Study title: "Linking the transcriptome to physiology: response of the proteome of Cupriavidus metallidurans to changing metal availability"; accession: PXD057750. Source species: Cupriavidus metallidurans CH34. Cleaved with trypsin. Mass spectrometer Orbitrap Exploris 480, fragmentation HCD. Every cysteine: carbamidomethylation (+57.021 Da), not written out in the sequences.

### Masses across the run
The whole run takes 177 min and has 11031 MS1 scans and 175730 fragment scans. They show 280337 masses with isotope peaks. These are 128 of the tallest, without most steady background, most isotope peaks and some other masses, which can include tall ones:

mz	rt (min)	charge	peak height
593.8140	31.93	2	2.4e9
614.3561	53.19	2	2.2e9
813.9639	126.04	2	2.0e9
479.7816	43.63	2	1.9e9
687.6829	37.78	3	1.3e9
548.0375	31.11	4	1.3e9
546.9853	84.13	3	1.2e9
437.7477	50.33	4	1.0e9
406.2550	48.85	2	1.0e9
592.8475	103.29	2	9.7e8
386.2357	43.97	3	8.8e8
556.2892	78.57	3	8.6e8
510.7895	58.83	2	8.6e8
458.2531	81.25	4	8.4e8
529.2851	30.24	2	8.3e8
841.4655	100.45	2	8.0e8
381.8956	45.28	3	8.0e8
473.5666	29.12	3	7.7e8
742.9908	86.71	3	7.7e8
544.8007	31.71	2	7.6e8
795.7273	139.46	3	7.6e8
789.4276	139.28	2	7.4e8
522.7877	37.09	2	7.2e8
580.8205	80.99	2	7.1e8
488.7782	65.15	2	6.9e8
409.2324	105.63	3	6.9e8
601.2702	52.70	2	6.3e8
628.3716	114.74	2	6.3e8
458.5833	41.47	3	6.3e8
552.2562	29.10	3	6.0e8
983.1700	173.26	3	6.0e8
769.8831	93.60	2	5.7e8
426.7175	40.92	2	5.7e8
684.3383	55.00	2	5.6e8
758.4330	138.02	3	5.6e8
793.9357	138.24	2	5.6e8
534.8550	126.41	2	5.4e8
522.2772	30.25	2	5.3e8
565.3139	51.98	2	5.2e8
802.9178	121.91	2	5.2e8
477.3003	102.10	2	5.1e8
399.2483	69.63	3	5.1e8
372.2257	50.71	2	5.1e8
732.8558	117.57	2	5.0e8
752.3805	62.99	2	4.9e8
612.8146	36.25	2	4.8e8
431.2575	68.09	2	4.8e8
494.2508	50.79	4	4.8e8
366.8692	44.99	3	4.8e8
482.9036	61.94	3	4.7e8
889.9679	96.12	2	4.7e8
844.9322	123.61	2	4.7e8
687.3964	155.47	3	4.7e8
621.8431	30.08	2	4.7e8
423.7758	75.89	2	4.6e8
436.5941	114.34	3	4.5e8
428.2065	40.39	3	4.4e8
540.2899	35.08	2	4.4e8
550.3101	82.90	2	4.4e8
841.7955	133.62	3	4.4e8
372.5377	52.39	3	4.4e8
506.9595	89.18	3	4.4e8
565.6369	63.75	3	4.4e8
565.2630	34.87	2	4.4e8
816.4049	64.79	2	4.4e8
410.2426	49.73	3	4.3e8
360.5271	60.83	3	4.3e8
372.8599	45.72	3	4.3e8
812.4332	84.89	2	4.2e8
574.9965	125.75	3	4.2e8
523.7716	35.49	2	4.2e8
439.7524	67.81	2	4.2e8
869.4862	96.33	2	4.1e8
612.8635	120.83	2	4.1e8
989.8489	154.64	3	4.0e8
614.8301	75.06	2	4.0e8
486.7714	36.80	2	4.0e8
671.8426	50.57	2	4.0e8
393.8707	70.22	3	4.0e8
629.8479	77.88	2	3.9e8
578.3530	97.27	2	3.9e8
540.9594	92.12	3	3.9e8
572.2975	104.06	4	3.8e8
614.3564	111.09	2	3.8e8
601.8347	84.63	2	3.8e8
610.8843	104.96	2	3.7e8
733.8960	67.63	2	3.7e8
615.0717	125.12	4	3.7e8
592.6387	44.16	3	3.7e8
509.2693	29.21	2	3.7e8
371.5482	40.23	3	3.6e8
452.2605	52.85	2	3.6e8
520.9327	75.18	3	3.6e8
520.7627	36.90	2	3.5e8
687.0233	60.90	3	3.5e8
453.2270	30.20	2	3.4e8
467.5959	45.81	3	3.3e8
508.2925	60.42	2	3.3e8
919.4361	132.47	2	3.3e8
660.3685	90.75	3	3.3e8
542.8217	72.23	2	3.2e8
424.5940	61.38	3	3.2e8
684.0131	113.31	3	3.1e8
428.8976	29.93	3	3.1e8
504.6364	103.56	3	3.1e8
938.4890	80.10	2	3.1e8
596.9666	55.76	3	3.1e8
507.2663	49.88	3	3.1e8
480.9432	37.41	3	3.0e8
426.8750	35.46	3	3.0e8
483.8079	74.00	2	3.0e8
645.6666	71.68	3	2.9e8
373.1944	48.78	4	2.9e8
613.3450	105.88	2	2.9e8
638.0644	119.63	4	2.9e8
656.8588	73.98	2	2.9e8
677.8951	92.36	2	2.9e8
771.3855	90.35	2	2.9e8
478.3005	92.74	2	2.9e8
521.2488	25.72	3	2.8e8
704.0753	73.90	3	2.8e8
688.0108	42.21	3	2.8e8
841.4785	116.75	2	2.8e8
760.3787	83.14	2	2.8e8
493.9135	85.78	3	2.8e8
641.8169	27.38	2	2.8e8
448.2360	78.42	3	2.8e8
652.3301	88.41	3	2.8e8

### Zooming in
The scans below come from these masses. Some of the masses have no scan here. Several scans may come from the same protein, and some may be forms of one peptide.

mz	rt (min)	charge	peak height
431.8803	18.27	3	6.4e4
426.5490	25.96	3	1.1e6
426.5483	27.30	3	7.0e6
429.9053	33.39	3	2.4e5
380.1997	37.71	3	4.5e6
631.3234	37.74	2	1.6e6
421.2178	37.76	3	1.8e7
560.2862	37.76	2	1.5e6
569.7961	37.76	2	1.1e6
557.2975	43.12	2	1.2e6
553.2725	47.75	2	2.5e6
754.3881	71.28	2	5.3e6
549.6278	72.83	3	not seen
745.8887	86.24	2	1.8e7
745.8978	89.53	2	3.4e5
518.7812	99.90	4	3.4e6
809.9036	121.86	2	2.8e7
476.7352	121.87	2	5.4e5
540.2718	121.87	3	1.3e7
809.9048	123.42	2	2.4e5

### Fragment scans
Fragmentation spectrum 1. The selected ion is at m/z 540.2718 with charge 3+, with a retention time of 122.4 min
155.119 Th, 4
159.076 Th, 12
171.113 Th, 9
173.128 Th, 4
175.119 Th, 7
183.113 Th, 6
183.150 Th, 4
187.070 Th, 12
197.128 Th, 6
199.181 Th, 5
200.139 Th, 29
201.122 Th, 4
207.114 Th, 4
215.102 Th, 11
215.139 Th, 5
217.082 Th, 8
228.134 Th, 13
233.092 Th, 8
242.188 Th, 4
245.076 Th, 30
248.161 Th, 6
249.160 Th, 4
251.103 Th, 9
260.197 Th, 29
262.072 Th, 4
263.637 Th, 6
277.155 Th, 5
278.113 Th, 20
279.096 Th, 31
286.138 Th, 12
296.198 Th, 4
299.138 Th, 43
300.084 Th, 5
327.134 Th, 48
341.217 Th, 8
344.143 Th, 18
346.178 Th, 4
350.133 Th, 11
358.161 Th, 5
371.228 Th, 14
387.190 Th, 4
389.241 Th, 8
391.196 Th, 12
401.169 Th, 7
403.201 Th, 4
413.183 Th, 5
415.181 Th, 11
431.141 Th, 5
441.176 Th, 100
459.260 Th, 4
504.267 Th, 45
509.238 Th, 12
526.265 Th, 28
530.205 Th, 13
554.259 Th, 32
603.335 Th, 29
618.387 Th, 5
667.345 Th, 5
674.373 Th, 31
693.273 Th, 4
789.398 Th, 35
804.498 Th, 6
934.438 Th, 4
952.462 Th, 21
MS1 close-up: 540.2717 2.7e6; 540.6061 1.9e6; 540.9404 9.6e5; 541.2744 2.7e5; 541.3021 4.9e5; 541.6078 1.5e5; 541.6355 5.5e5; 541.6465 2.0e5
Top candidate: YYNIIYDAVDEIK, very strong
Labelled peaks: 159.076 DA-CO internal; 171.113 AV internal; 187.070 DA internal; 200.139 NI-CO internal; 215.102 VD internal; 217.082 DE-CO internal; 228.134 NI internal; 242.188 y2-H2O; 245.076 DE internal; 249.160 IY-CO internal; 251.103 YD-CO internal; 260.197 y2; 277.155 IY internal; 278.113 YN internal; 279.096 YD internal; 286.138 DAV internal; 299.138 a2; 327.134 b2; 341.217 NII internal; 344.143 VDE internal; 350.133 YDA internal; 358.161 DEI internal; 371.228 y3-H2O; 389.241 y3; 391.196 YNI internal; 401.169 DAVD internal; 413.183 a3; 415.181 AVDE internal; 441.176 b3; 504.267 y4; 526.265 a4; 554.259 b4; 603.335 y5; 667.345 b5; 674.373 y6; 789.398 y7; 952.462 y8

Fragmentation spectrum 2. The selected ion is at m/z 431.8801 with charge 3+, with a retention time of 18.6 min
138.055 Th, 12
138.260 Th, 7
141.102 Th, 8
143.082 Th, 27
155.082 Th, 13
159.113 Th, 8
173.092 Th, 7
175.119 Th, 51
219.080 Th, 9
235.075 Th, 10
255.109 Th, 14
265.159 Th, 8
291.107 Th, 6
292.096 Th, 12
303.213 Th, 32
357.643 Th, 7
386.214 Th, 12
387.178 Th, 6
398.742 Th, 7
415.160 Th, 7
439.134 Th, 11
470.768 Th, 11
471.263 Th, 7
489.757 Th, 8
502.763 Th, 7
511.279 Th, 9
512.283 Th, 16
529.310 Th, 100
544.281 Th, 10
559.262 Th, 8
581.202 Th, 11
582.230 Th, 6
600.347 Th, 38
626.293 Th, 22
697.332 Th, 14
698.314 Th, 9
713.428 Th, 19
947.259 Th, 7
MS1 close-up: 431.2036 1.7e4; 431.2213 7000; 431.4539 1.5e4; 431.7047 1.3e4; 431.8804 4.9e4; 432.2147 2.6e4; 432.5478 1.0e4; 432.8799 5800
Top candidate: AAM(ox)SGM(ox)LAPEKR, very strong
Labelled peaks: 143.082 b2; 175.119 y1; 219.080 AM(ox) internal; 235.075 M(ox)S internal; 265.159 y4 2+; 292.096 M(ox)SG internal; 303.213 y2; 439.134 M(ox)SGM(ox) internal; 502.763 y9 2+; 512.283 y4-NH3; 529.310 y4; 581.202 b6; 600.347 y5; 713.428 y6

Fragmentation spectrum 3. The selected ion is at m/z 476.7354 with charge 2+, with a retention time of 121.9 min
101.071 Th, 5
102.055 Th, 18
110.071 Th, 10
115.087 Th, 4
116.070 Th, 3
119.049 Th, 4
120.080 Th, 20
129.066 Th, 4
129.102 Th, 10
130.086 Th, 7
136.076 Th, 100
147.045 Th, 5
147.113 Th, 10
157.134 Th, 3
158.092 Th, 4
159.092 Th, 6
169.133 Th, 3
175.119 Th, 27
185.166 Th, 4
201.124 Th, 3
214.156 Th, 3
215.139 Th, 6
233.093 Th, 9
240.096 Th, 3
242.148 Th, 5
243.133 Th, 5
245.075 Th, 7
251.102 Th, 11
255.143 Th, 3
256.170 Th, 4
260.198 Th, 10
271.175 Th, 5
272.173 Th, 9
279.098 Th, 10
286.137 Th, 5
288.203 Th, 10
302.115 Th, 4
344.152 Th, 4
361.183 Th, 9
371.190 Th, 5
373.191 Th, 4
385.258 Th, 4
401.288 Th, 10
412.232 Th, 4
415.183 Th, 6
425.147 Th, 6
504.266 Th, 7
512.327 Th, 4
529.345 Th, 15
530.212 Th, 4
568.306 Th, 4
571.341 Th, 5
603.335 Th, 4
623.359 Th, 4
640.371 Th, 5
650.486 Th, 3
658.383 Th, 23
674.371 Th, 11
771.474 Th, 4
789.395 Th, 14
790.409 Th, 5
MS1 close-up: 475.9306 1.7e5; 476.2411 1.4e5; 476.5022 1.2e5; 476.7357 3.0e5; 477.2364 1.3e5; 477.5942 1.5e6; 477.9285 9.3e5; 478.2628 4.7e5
Compared with scan 1, the neutral mass is about 666.34 Da lighter. The two peak together, so the shorter may have broken off the longer in the ion source. Recurring here: that scan's y2, y4, y5, y6 and y7.
Top candidate: YDAVDEIK, very strong
Labelled peaks: 102.055 immonium E; 129.102 y1-H2O; 130.086 y1-NH3; 136.076 immonium Y; 147.113 y1; 251.102 a2; 260.198 y2; 279.098 b2; 286.137 DAV internal; 415.183 AVDE internal; 504.266 y4; 603.335 y5; 674.371 y6; 789.395 y7

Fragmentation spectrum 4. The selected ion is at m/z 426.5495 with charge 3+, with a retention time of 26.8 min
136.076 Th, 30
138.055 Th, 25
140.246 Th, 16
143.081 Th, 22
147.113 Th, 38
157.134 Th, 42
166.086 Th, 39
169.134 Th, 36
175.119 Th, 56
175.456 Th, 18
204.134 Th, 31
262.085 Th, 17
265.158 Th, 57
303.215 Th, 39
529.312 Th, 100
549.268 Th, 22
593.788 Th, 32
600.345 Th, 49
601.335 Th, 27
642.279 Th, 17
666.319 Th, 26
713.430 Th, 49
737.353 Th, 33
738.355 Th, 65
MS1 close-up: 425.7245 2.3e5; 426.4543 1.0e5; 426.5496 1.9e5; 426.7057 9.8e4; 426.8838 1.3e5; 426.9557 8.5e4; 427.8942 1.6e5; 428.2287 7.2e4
Compared with scan 2, the neutral mass is about 15.99 Da lighter. Recurring here: scan 2's b2, y1, y2, y4, y4 2+, y5 and y6.
Top candidate: AAM(ox)SGMLAPEKR, weak; alternatively AAMSGM(ox)LAPEKR, weak
Labelled peaks for the first candidate: 143.081 b2; 175.119 y1; 265.158 y4 2+; 303.215 y2; 529.312 y4; 600.345 y5; 713.430 y6

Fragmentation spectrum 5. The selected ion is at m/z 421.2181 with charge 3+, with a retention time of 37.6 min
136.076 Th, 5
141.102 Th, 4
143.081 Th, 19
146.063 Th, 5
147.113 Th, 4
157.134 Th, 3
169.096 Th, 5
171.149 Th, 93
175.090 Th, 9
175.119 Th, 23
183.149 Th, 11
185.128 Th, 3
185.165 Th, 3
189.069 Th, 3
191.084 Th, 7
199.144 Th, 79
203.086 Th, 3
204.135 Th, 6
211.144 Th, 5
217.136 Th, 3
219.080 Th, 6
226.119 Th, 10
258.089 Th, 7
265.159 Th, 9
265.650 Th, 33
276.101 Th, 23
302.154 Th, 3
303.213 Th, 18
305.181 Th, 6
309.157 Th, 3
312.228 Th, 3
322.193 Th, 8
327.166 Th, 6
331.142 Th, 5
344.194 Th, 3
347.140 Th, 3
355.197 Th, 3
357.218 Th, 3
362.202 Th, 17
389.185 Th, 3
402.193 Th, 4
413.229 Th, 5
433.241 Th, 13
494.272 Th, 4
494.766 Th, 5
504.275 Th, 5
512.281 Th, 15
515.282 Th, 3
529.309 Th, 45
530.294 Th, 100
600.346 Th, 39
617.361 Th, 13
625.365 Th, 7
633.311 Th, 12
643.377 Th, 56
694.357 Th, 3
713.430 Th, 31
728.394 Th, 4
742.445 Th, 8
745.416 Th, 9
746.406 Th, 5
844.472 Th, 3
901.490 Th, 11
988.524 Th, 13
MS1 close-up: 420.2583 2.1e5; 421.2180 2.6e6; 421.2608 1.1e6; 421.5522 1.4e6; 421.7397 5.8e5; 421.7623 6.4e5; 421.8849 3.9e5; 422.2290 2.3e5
Compared with scan 2, the neutral mass is about 31.99 Da lighter. Shared peaks include that scan's b2, y1, y2, y4, y4 2+, y5 and y6.
Top candidate: AAMSGMLAPEKR, very strong
Labelled peaks: 143.081 b2; 175.119 y1; 258.089 MSG-H2O internal; 265.159 y4 2+; 276.101 MSG internal; 302.154 GML internal; 303.213 y2; 347.140 AMSG internal; 355.197 PEK internal; 357.218 y6 2+; 389.185 SGML internal; 494.766 y9 2+; 512.281 y4-NH3; 529.309 y4; 600.346 y5; 713.430 y6; 844.472 y7; 901.490 y8; 988.524 y9

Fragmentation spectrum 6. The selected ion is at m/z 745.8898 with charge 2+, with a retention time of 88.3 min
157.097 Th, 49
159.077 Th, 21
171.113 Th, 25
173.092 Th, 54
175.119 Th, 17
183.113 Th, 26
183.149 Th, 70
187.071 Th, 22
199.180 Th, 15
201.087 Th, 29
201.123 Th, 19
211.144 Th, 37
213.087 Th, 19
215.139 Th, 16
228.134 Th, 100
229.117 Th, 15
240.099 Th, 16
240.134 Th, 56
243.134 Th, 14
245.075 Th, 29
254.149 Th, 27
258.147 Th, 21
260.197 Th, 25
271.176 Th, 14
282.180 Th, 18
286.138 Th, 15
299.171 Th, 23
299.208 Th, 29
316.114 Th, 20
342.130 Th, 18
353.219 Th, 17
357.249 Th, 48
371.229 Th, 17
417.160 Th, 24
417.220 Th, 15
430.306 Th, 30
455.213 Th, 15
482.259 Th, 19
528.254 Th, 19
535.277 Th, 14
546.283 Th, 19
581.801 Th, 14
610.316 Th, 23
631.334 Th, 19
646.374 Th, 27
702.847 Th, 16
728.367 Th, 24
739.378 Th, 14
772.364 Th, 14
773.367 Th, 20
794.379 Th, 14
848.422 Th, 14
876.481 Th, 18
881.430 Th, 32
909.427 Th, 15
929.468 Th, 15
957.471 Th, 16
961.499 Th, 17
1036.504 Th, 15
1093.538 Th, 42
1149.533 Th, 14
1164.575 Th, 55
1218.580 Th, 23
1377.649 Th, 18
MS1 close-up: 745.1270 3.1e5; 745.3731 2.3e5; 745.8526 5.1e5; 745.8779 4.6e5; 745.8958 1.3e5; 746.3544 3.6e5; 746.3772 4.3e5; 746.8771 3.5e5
Top candidate: VGAVAGCMVTDGLIK, very strong
Labelled peaks: 157.097 b2; 228.134 b3; 260.197 y2; 286.138 DGL internal; 299.171 GAVA internal; 430.306 y4; 646.374 y6; 876.481 y8; 1036.504 y9; 1093.538 y10; 1164.575 y11

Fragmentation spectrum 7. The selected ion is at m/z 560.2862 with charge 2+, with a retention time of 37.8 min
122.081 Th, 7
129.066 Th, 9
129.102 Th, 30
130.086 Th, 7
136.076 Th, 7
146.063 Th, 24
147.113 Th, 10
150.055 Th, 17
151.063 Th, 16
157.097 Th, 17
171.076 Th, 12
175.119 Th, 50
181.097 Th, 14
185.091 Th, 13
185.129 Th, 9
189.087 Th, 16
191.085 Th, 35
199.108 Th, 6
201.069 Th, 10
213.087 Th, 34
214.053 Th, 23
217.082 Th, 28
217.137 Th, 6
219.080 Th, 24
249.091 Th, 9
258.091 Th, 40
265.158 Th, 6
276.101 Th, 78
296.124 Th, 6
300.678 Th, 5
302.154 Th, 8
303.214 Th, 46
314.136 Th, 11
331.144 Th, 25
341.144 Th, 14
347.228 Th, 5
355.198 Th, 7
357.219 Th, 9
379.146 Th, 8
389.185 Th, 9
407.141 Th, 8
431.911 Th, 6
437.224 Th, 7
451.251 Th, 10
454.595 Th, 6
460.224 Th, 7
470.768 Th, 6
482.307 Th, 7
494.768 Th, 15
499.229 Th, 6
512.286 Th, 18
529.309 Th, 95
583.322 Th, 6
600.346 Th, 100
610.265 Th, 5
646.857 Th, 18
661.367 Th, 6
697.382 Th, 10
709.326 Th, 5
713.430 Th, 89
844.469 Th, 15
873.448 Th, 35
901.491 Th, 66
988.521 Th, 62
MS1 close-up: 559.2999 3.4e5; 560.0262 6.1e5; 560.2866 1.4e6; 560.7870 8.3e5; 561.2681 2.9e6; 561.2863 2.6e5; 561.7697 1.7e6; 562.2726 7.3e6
Against scan 5, the neutral mass is about 142.07 Da lighter. The two peak together, so the shorter may have broken off the longer in the ion source. Shared peaks include that scan's y4, y5, y6, y6 2+, y7, y8, y9 and y9 2+.
Top candidate: MSGMLAPEKR, very strong
Labelled peaks: 175.119 y1; 185.129 LA internal; 191.085 a2; 201.069 b2-H2O; 219.080 b2; 258.091 b3-H2O; 276.101 b3; 300.678 y5 2+; 302.154 GML internal; 303.214 y2; 355.198 PEK internal; 357.219 y6 2+; 379.146 a4; 389.185 SGML internal; 407.141 b4; 451.251 y8 2+; 494.768 y9 2+; 512.286 y4-NH3; 529.309 y4; 583.322 y5-NH3; 600.346 y5; 713.430 y6; 844.469 y7; 901.491 y8; 988.521 y9

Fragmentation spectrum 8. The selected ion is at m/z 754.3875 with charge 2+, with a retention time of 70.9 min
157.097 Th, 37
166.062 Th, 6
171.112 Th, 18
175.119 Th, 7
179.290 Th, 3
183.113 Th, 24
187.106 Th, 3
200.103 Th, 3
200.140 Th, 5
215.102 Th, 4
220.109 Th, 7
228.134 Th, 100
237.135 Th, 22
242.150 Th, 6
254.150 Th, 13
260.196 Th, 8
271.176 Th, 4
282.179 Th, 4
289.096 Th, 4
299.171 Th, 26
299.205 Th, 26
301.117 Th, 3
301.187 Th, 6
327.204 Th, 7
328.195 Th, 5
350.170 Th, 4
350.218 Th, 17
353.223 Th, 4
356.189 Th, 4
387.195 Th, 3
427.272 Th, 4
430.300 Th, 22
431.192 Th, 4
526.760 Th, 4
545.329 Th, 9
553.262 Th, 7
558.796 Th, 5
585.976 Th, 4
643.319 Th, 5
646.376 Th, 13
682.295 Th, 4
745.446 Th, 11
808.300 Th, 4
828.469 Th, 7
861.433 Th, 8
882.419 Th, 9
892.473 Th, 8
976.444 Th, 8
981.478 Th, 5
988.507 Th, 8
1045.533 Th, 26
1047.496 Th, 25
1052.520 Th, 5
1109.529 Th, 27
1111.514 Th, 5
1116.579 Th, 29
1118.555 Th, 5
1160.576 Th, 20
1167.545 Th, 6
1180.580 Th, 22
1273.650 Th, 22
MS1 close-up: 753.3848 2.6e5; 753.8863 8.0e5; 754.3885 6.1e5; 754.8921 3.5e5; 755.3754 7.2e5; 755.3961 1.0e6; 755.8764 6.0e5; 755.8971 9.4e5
Top candidate: VGAVAGCM(ox)VTDGLIK selected as M+1, very strong
Labelled peaks: 157.097 b2; 200.140 a3; 228.134 b3; 242.150 AVA internal; 260.196 y2; 289.096 AGC internal; 299.171 GAVA internal; 299.205 a4; 327.204 b4; 430.300 y4; 526.760 y9 2+; 545.329 y5; 646.376 y6; 745.446 y7; 892.473 y8; 988.507 y9-CH4SO; 1045.533 y10-CH4SO; 1052.520 y9; 1109.529 y10; 1180.580 y11

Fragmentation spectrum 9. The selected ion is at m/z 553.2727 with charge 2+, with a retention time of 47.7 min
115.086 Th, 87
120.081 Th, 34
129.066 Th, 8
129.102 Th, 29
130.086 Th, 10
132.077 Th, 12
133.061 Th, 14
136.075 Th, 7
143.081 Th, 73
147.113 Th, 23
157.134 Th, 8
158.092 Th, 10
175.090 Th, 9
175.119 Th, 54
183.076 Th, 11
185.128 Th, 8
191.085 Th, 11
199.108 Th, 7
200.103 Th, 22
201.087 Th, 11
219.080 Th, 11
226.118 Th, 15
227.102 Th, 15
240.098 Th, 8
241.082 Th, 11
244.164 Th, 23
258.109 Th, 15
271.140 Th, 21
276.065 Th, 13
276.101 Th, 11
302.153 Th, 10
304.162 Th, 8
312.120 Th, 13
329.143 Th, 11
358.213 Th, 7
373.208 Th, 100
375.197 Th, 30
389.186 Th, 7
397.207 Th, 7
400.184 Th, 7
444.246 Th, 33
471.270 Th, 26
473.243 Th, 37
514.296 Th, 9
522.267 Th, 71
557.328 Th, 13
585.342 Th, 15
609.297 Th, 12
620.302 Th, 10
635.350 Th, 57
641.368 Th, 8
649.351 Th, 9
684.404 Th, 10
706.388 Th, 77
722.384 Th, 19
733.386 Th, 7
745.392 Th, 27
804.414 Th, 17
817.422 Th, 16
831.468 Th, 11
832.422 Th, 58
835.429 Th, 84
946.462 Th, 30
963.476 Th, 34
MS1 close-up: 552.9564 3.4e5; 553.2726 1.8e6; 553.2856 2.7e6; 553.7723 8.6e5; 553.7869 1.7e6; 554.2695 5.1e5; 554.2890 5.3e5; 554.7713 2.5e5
Compared with scan 5, the neutral mass is about 156.10 Da lighter. The peaks in common include that scan's b2. Shifted by that mass: that scan's y2 to 147.113 (y1 here), y4 to 373.208 (y3 here), y5 to 444.246 (y4 here), y6 to 557.328 (y5 here), y8 to 745.392 (y7 here).
Top candidate: AAMSGMLAPEK, very strong
Labelled peaks: 115.086 a2; 129.102 y1-H2O; 130.086 y1-NH3; 143.081 b2; 147.113 y1; 276.101 MSG internal; 302.153 GML internal; 373.208 y3; 389.186 SGML internal; 444.246 y4; 557.328 y5; 745.392 y7; 832.422 y8
Apparently also in the isolation window: AAQEALFAER, charge 2, m/z 553.29; its peaks: 175.119 y1; 271.140 b3; 304.162 y2; 375.197 y3; 400.184 b4; 522.267 y4; 635.350 y5; 706.388 y6; 835.429 y7

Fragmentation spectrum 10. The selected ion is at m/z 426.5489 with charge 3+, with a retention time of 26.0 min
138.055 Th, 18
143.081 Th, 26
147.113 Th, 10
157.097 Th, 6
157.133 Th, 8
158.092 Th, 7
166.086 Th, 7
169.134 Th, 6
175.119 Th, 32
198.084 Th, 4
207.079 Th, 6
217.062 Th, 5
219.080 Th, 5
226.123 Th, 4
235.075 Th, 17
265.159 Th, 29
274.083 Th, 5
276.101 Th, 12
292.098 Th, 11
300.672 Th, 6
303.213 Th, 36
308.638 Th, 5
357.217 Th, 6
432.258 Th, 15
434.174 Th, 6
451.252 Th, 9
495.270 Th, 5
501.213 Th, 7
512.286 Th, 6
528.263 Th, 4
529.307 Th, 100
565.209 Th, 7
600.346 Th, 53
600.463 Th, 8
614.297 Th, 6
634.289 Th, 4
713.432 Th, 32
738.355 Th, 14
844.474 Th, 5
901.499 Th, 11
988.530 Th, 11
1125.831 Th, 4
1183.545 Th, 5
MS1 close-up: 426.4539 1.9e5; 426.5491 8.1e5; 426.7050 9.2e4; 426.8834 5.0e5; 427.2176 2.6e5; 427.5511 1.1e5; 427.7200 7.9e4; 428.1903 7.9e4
Against scan 2, this peptide measures about 15.99 Da lighter. Recurring here: scan 2's b2, y1, y2, y4, y4 2+, y5 and y6. Shifted by that mass: that scan's b6 to 565.209.
Top candidate: AAM(ox)SGMLAPEKR, very strong
Labelled peaks: 143.081 b2; 158.092 y1-NH3; 175.119 y1; 207.079 M(ox)S-CO internal; 219.080 AM(ox) internal; 235.075 M(ox)S internal; 265.159 y4 2+; 276.101 SGM internal; 292.098 M(ox)SG internal; 300.672 y5 2+; 303.213 y2; 357.217 y6 2+; 432.258 y3; 434.174 b5; 451.252 y8 2+; 501.213 b6-CH4SO; 512.286 y4-NH3; 529.307 y4; 565.209 b6; 600.346 y5; 614.297 b7-CH4SO; 713.432 y6; 844.474 y7; 901.499 y8; 988.530 y9

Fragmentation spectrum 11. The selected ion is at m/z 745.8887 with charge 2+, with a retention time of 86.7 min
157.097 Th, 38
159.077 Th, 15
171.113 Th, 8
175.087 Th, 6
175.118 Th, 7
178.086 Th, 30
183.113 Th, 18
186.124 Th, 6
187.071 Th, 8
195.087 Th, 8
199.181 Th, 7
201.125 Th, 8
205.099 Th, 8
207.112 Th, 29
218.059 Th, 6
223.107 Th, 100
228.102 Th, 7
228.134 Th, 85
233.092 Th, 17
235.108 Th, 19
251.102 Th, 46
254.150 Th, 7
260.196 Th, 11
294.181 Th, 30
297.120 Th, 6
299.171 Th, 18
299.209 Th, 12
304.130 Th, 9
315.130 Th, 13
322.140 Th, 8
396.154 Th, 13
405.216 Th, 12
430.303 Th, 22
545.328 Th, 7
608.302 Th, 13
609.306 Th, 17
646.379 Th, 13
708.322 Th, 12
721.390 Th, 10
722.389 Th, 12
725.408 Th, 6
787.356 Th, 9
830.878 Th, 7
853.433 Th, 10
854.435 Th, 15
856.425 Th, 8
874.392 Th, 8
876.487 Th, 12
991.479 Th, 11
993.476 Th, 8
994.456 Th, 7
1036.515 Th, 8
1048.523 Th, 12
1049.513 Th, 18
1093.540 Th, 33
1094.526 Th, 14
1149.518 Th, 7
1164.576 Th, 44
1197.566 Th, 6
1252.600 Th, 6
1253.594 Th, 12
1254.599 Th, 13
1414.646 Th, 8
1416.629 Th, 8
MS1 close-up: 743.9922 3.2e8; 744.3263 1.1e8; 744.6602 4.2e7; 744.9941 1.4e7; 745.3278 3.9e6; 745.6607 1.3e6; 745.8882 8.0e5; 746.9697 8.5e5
Same precursor as scan 6, but 2 min earlier. Recurring here: scan 6's b3, y2, y4, y6, y8, y9, y10 and y11.
Top candidate: VGAVAGCMVTDGLIK, very strong
Labelled peaks: 157.097 b2; 228.134 b3; 260.196 y2; 299.171 GAVA internal; 430.303 y4; 545.328 y5; 646.379 y6; 876.487 y8; 1036.515 y9; 1093.540 y10; 1164.576 y11

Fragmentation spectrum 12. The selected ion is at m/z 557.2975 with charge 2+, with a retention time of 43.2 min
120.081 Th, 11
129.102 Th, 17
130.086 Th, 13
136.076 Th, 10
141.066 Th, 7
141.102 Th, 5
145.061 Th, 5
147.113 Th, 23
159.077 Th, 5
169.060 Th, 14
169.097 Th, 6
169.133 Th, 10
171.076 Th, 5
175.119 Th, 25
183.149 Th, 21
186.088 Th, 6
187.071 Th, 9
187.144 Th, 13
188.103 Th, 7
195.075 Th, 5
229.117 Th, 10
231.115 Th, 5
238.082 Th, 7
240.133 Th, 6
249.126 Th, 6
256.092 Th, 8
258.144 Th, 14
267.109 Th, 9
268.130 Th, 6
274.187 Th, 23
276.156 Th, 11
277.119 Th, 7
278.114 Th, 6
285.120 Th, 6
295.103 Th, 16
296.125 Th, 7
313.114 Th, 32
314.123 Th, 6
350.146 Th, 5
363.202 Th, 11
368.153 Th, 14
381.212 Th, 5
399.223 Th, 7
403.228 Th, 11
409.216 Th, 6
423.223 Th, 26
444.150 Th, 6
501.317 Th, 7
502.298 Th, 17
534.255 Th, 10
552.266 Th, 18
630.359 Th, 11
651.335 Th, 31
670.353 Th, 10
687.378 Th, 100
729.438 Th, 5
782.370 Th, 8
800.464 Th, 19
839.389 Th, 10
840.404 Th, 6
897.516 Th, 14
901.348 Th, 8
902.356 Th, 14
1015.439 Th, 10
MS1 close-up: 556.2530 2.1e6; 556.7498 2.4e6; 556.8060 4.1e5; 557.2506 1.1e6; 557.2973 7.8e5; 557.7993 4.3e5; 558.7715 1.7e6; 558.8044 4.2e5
Top candidate: (pyro)-ETTIGQVEVR, moderate
Labelled peaks: 175.119 y1; 195.075 b2-H2O; 274.187 y2; 296.125 b3-H2O; 403.228 y3; 502.298 y4; 630.359 y5; 670.353 y6-NH3; 687.378 y6; 800.464 y7; 840.404 b8

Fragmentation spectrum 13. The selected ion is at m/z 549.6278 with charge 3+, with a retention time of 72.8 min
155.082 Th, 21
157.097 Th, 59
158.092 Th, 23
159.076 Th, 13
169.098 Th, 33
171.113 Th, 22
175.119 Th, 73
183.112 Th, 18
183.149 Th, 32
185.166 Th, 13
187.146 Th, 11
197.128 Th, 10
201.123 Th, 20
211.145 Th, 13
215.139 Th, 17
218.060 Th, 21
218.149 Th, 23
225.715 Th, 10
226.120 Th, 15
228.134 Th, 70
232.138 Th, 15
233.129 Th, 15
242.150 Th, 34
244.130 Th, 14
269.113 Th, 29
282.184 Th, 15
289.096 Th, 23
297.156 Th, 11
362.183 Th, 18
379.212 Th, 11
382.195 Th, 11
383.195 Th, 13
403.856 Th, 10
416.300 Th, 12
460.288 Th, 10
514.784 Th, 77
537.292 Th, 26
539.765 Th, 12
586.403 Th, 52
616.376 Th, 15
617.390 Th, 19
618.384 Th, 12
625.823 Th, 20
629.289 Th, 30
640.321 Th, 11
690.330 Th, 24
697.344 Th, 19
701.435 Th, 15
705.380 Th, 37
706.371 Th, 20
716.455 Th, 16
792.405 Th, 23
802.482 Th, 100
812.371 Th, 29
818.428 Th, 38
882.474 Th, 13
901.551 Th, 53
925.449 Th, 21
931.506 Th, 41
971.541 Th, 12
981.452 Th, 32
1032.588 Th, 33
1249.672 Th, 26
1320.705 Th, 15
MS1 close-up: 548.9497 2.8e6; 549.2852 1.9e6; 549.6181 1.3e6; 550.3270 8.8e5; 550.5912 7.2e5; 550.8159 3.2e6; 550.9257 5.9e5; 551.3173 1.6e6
Compared with scan 6, this peptide measures about 156.10 Da heavier. Recurring here: that scan's b2 and b3. Shifted by that mass: that scan's y2 to 416.300 (y3 here), y4 to 586.403 (y5 here), y6 to 802.482 (y7 here), y8 to 1032.588 (y9 here).
Top candidate: VGAVAGCMVTDGLIKR, very strong
Labelled peaks: 157.097 b2; 158.092 y1-NH3; 175.119 y1; 228.134 b3; 242.150 AVA internal; 289.096 AGC internal; 416.300 y3; 586.403 y5; 701.435 y6; 802.482 y7; 901.551 y8; 1032.588 y9

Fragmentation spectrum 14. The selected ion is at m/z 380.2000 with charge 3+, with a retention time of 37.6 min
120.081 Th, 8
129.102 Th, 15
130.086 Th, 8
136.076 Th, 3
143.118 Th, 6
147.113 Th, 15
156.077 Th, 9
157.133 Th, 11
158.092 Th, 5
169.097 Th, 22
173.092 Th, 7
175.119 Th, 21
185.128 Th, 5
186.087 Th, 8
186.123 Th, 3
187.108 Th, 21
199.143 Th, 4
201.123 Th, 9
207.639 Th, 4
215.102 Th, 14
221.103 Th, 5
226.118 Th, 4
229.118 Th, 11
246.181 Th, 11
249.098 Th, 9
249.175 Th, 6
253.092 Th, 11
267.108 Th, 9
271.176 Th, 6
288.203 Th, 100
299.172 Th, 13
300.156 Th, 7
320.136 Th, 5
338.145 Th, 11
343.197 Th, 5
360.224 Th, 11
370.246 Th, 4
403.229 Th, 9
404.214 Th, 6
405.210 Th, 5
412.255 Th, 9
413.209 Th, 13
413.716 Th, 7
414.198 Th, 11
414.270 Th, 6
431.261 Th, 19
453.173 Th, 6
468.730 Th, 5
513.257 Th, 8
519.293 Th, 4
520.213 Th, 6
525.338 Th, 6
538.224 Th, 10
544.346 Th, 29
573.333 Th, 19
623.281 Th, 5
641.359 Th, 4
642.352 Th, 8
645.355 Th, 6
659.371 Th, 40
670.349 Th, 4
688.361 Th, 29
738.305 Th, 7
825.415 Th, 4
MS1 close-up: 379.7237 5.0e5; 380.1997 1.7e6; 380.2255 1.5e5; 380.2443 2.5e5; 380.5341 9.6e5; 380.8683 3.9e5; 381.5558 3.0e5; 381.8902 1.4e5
Top candidate: LAEHN(deam)GIDIR, very strong
Labelled peaks: 157.133 a2; 158.092 y1-NH3; 175.119 y1; 185.128 b2; 226.118 b4 2+; 271.176 y2-NH3; 288.203 y2; 320.136 AEH-H2O internal; 338.145 AEH internal; 403.229 y3; 413.209 y7 2+; 453.173 AEHN(deam) internal; 468.730 y8-H2O 2+; 513.257 y9 2+; 573.333 y5; 623.281 b6; 670.349 y6-H2O; 688.361 y6; 825.415 y7

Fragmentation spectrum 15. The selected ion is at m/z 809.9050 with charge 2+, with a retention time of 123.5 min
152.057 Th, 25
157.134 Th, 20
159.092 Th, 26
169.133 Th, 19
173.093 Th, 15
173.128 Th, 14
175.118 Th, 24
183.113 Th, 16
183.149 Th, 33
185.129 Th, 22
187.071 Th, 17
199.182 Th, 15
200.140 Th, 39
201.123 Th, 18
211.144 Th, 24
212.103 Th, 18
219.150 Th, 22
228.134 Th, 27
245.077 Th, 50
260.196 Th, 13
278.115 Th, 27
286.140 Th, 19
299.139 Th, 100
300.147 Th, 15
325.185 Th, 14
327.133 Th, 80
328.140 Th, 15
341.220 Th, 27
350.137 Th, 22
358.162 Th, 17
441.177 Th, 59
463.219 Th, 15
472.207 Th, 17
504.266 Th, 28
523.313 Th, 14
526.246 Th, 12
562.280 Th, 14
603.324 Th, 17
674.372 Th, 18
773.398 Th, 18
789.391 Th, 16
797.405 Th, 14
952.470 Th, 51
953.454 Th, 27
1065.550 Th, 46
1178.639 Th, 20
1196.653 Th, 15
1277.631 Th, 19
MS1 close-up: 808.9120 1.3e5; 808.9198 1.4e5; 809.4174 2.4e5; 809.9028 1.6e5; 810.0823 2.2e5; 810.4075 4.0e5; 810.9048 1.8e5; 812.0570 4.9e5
The same neutral mass as scan 1, at another charge. The peaks in common include that scan's b2, b3, y2, y4, y5, y6, y7 and y8.
Top candidate: YYNIIYDAVDEIK, very strong
Labelled peaks: 260.196 y2; 286.140 DAV internal; 299.139 a2; 327.133 b2; 341.220 NII internal; 350.137 YDA internal; 358.162 DEI internal; 441.177 b3; 463.219 IYDA internal; 504.266 y4; 603.324 y5; 674.372 y6; 789.391 y7; 952.470 y8; 1065.550 y9; 1178.639 y10

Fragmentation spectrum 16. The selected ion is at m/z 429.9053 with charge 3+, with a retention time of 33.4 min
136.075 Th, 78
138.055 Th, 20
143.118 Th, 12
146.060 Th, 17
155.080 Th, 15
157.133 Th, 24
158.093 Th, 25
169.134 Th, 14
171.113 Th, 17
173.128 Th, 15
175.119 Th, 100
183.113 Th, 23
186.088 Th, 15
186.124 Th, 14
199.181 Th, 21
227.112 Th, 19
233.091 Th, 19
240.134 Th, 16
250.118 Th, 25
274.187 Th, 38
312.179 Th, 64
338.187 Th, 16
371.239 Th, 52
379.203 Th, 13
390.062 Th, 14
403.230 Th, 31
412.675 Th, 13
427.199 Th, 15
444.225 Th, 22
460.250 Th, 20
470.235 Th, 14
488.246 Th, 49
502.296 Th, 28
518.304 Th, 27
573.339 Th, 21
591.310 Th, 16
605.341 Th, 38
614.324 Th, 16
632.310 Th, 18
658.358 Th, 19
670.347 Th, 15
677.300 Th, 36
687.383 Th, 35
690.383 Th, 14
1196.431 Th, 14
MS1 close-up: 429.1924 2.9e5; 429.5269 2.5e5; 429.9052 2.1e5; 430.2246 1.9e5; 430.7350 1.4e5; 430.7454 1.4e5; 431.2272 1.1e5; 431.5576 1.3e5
Top candidate: RETTIGQVEVR, very strong
Labelled peaks: 158.093 y1-NH3; 175.119 y1; 274.187 y2; 403.230 y3; 460.250 a4; 470.235 b4-H2O; 488.246 b4; 502.296 y4; 658.358 b6; 670.347 y6-NH3; 687.383 y6

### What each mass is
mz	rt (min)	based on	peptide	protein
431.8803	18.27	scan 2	AAM(ox)SGM(ox)LAPEKR	infB
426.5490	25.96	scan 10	AAM(ox)SGMLAPEKR	infB
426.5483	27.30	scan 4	AAM(ox)SGMLAPEKR (site uncertain)	infB
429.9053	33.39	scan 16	RETTIGQVEVR	infB
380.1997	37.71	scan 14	LAEHN(deam)GIDIR	infB
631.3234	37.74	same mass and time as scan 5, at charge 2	AAMSGMLAPEKR	infB
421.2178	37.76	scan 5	AAMSGMLAPEKR	infB
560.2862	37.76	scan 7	MSGMLAPEKR	infB
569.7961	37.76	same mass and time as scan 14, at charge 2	LAEHN(deam)GIDIR	infB
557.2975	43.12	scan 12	(pyro)-ETTIGQVEVR (uncertain)	infB, if the peptide is right
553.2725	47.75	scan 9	AAMSGMLAPEK	infB
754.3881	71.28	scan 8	VGAVAGCM(ox)VTDGLIK selected as M+1	infB
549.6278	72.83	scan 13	VGAVAGCMVTDGLIKR	infB
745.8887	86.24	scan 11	VGAVAGCMVTDGLIK	infB
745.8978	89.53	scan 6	VGAVAGCMVTDGLIK	infB
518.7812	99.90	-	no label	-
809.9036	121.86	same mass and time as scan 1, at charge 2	YYNIIYDAVDEIK	infB
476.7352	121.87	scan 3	YDAVDEIK	infB
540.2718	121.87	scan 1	YYNIIYDAVDEIK	infB
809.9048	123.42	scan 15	YYNIIYDAVDEIK	infB

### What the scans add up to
- Scans 1, 2, 3, 4, 5, 6, 7, 8, 9, 10, 11, 13, 14, 15 and 16: 9 peptides of Translation initiation factor IF-2 (infB, Q1LLR6). These scans cover residues 847-891 and 899-914 of its 979 residues. Scan 12 may belong here too.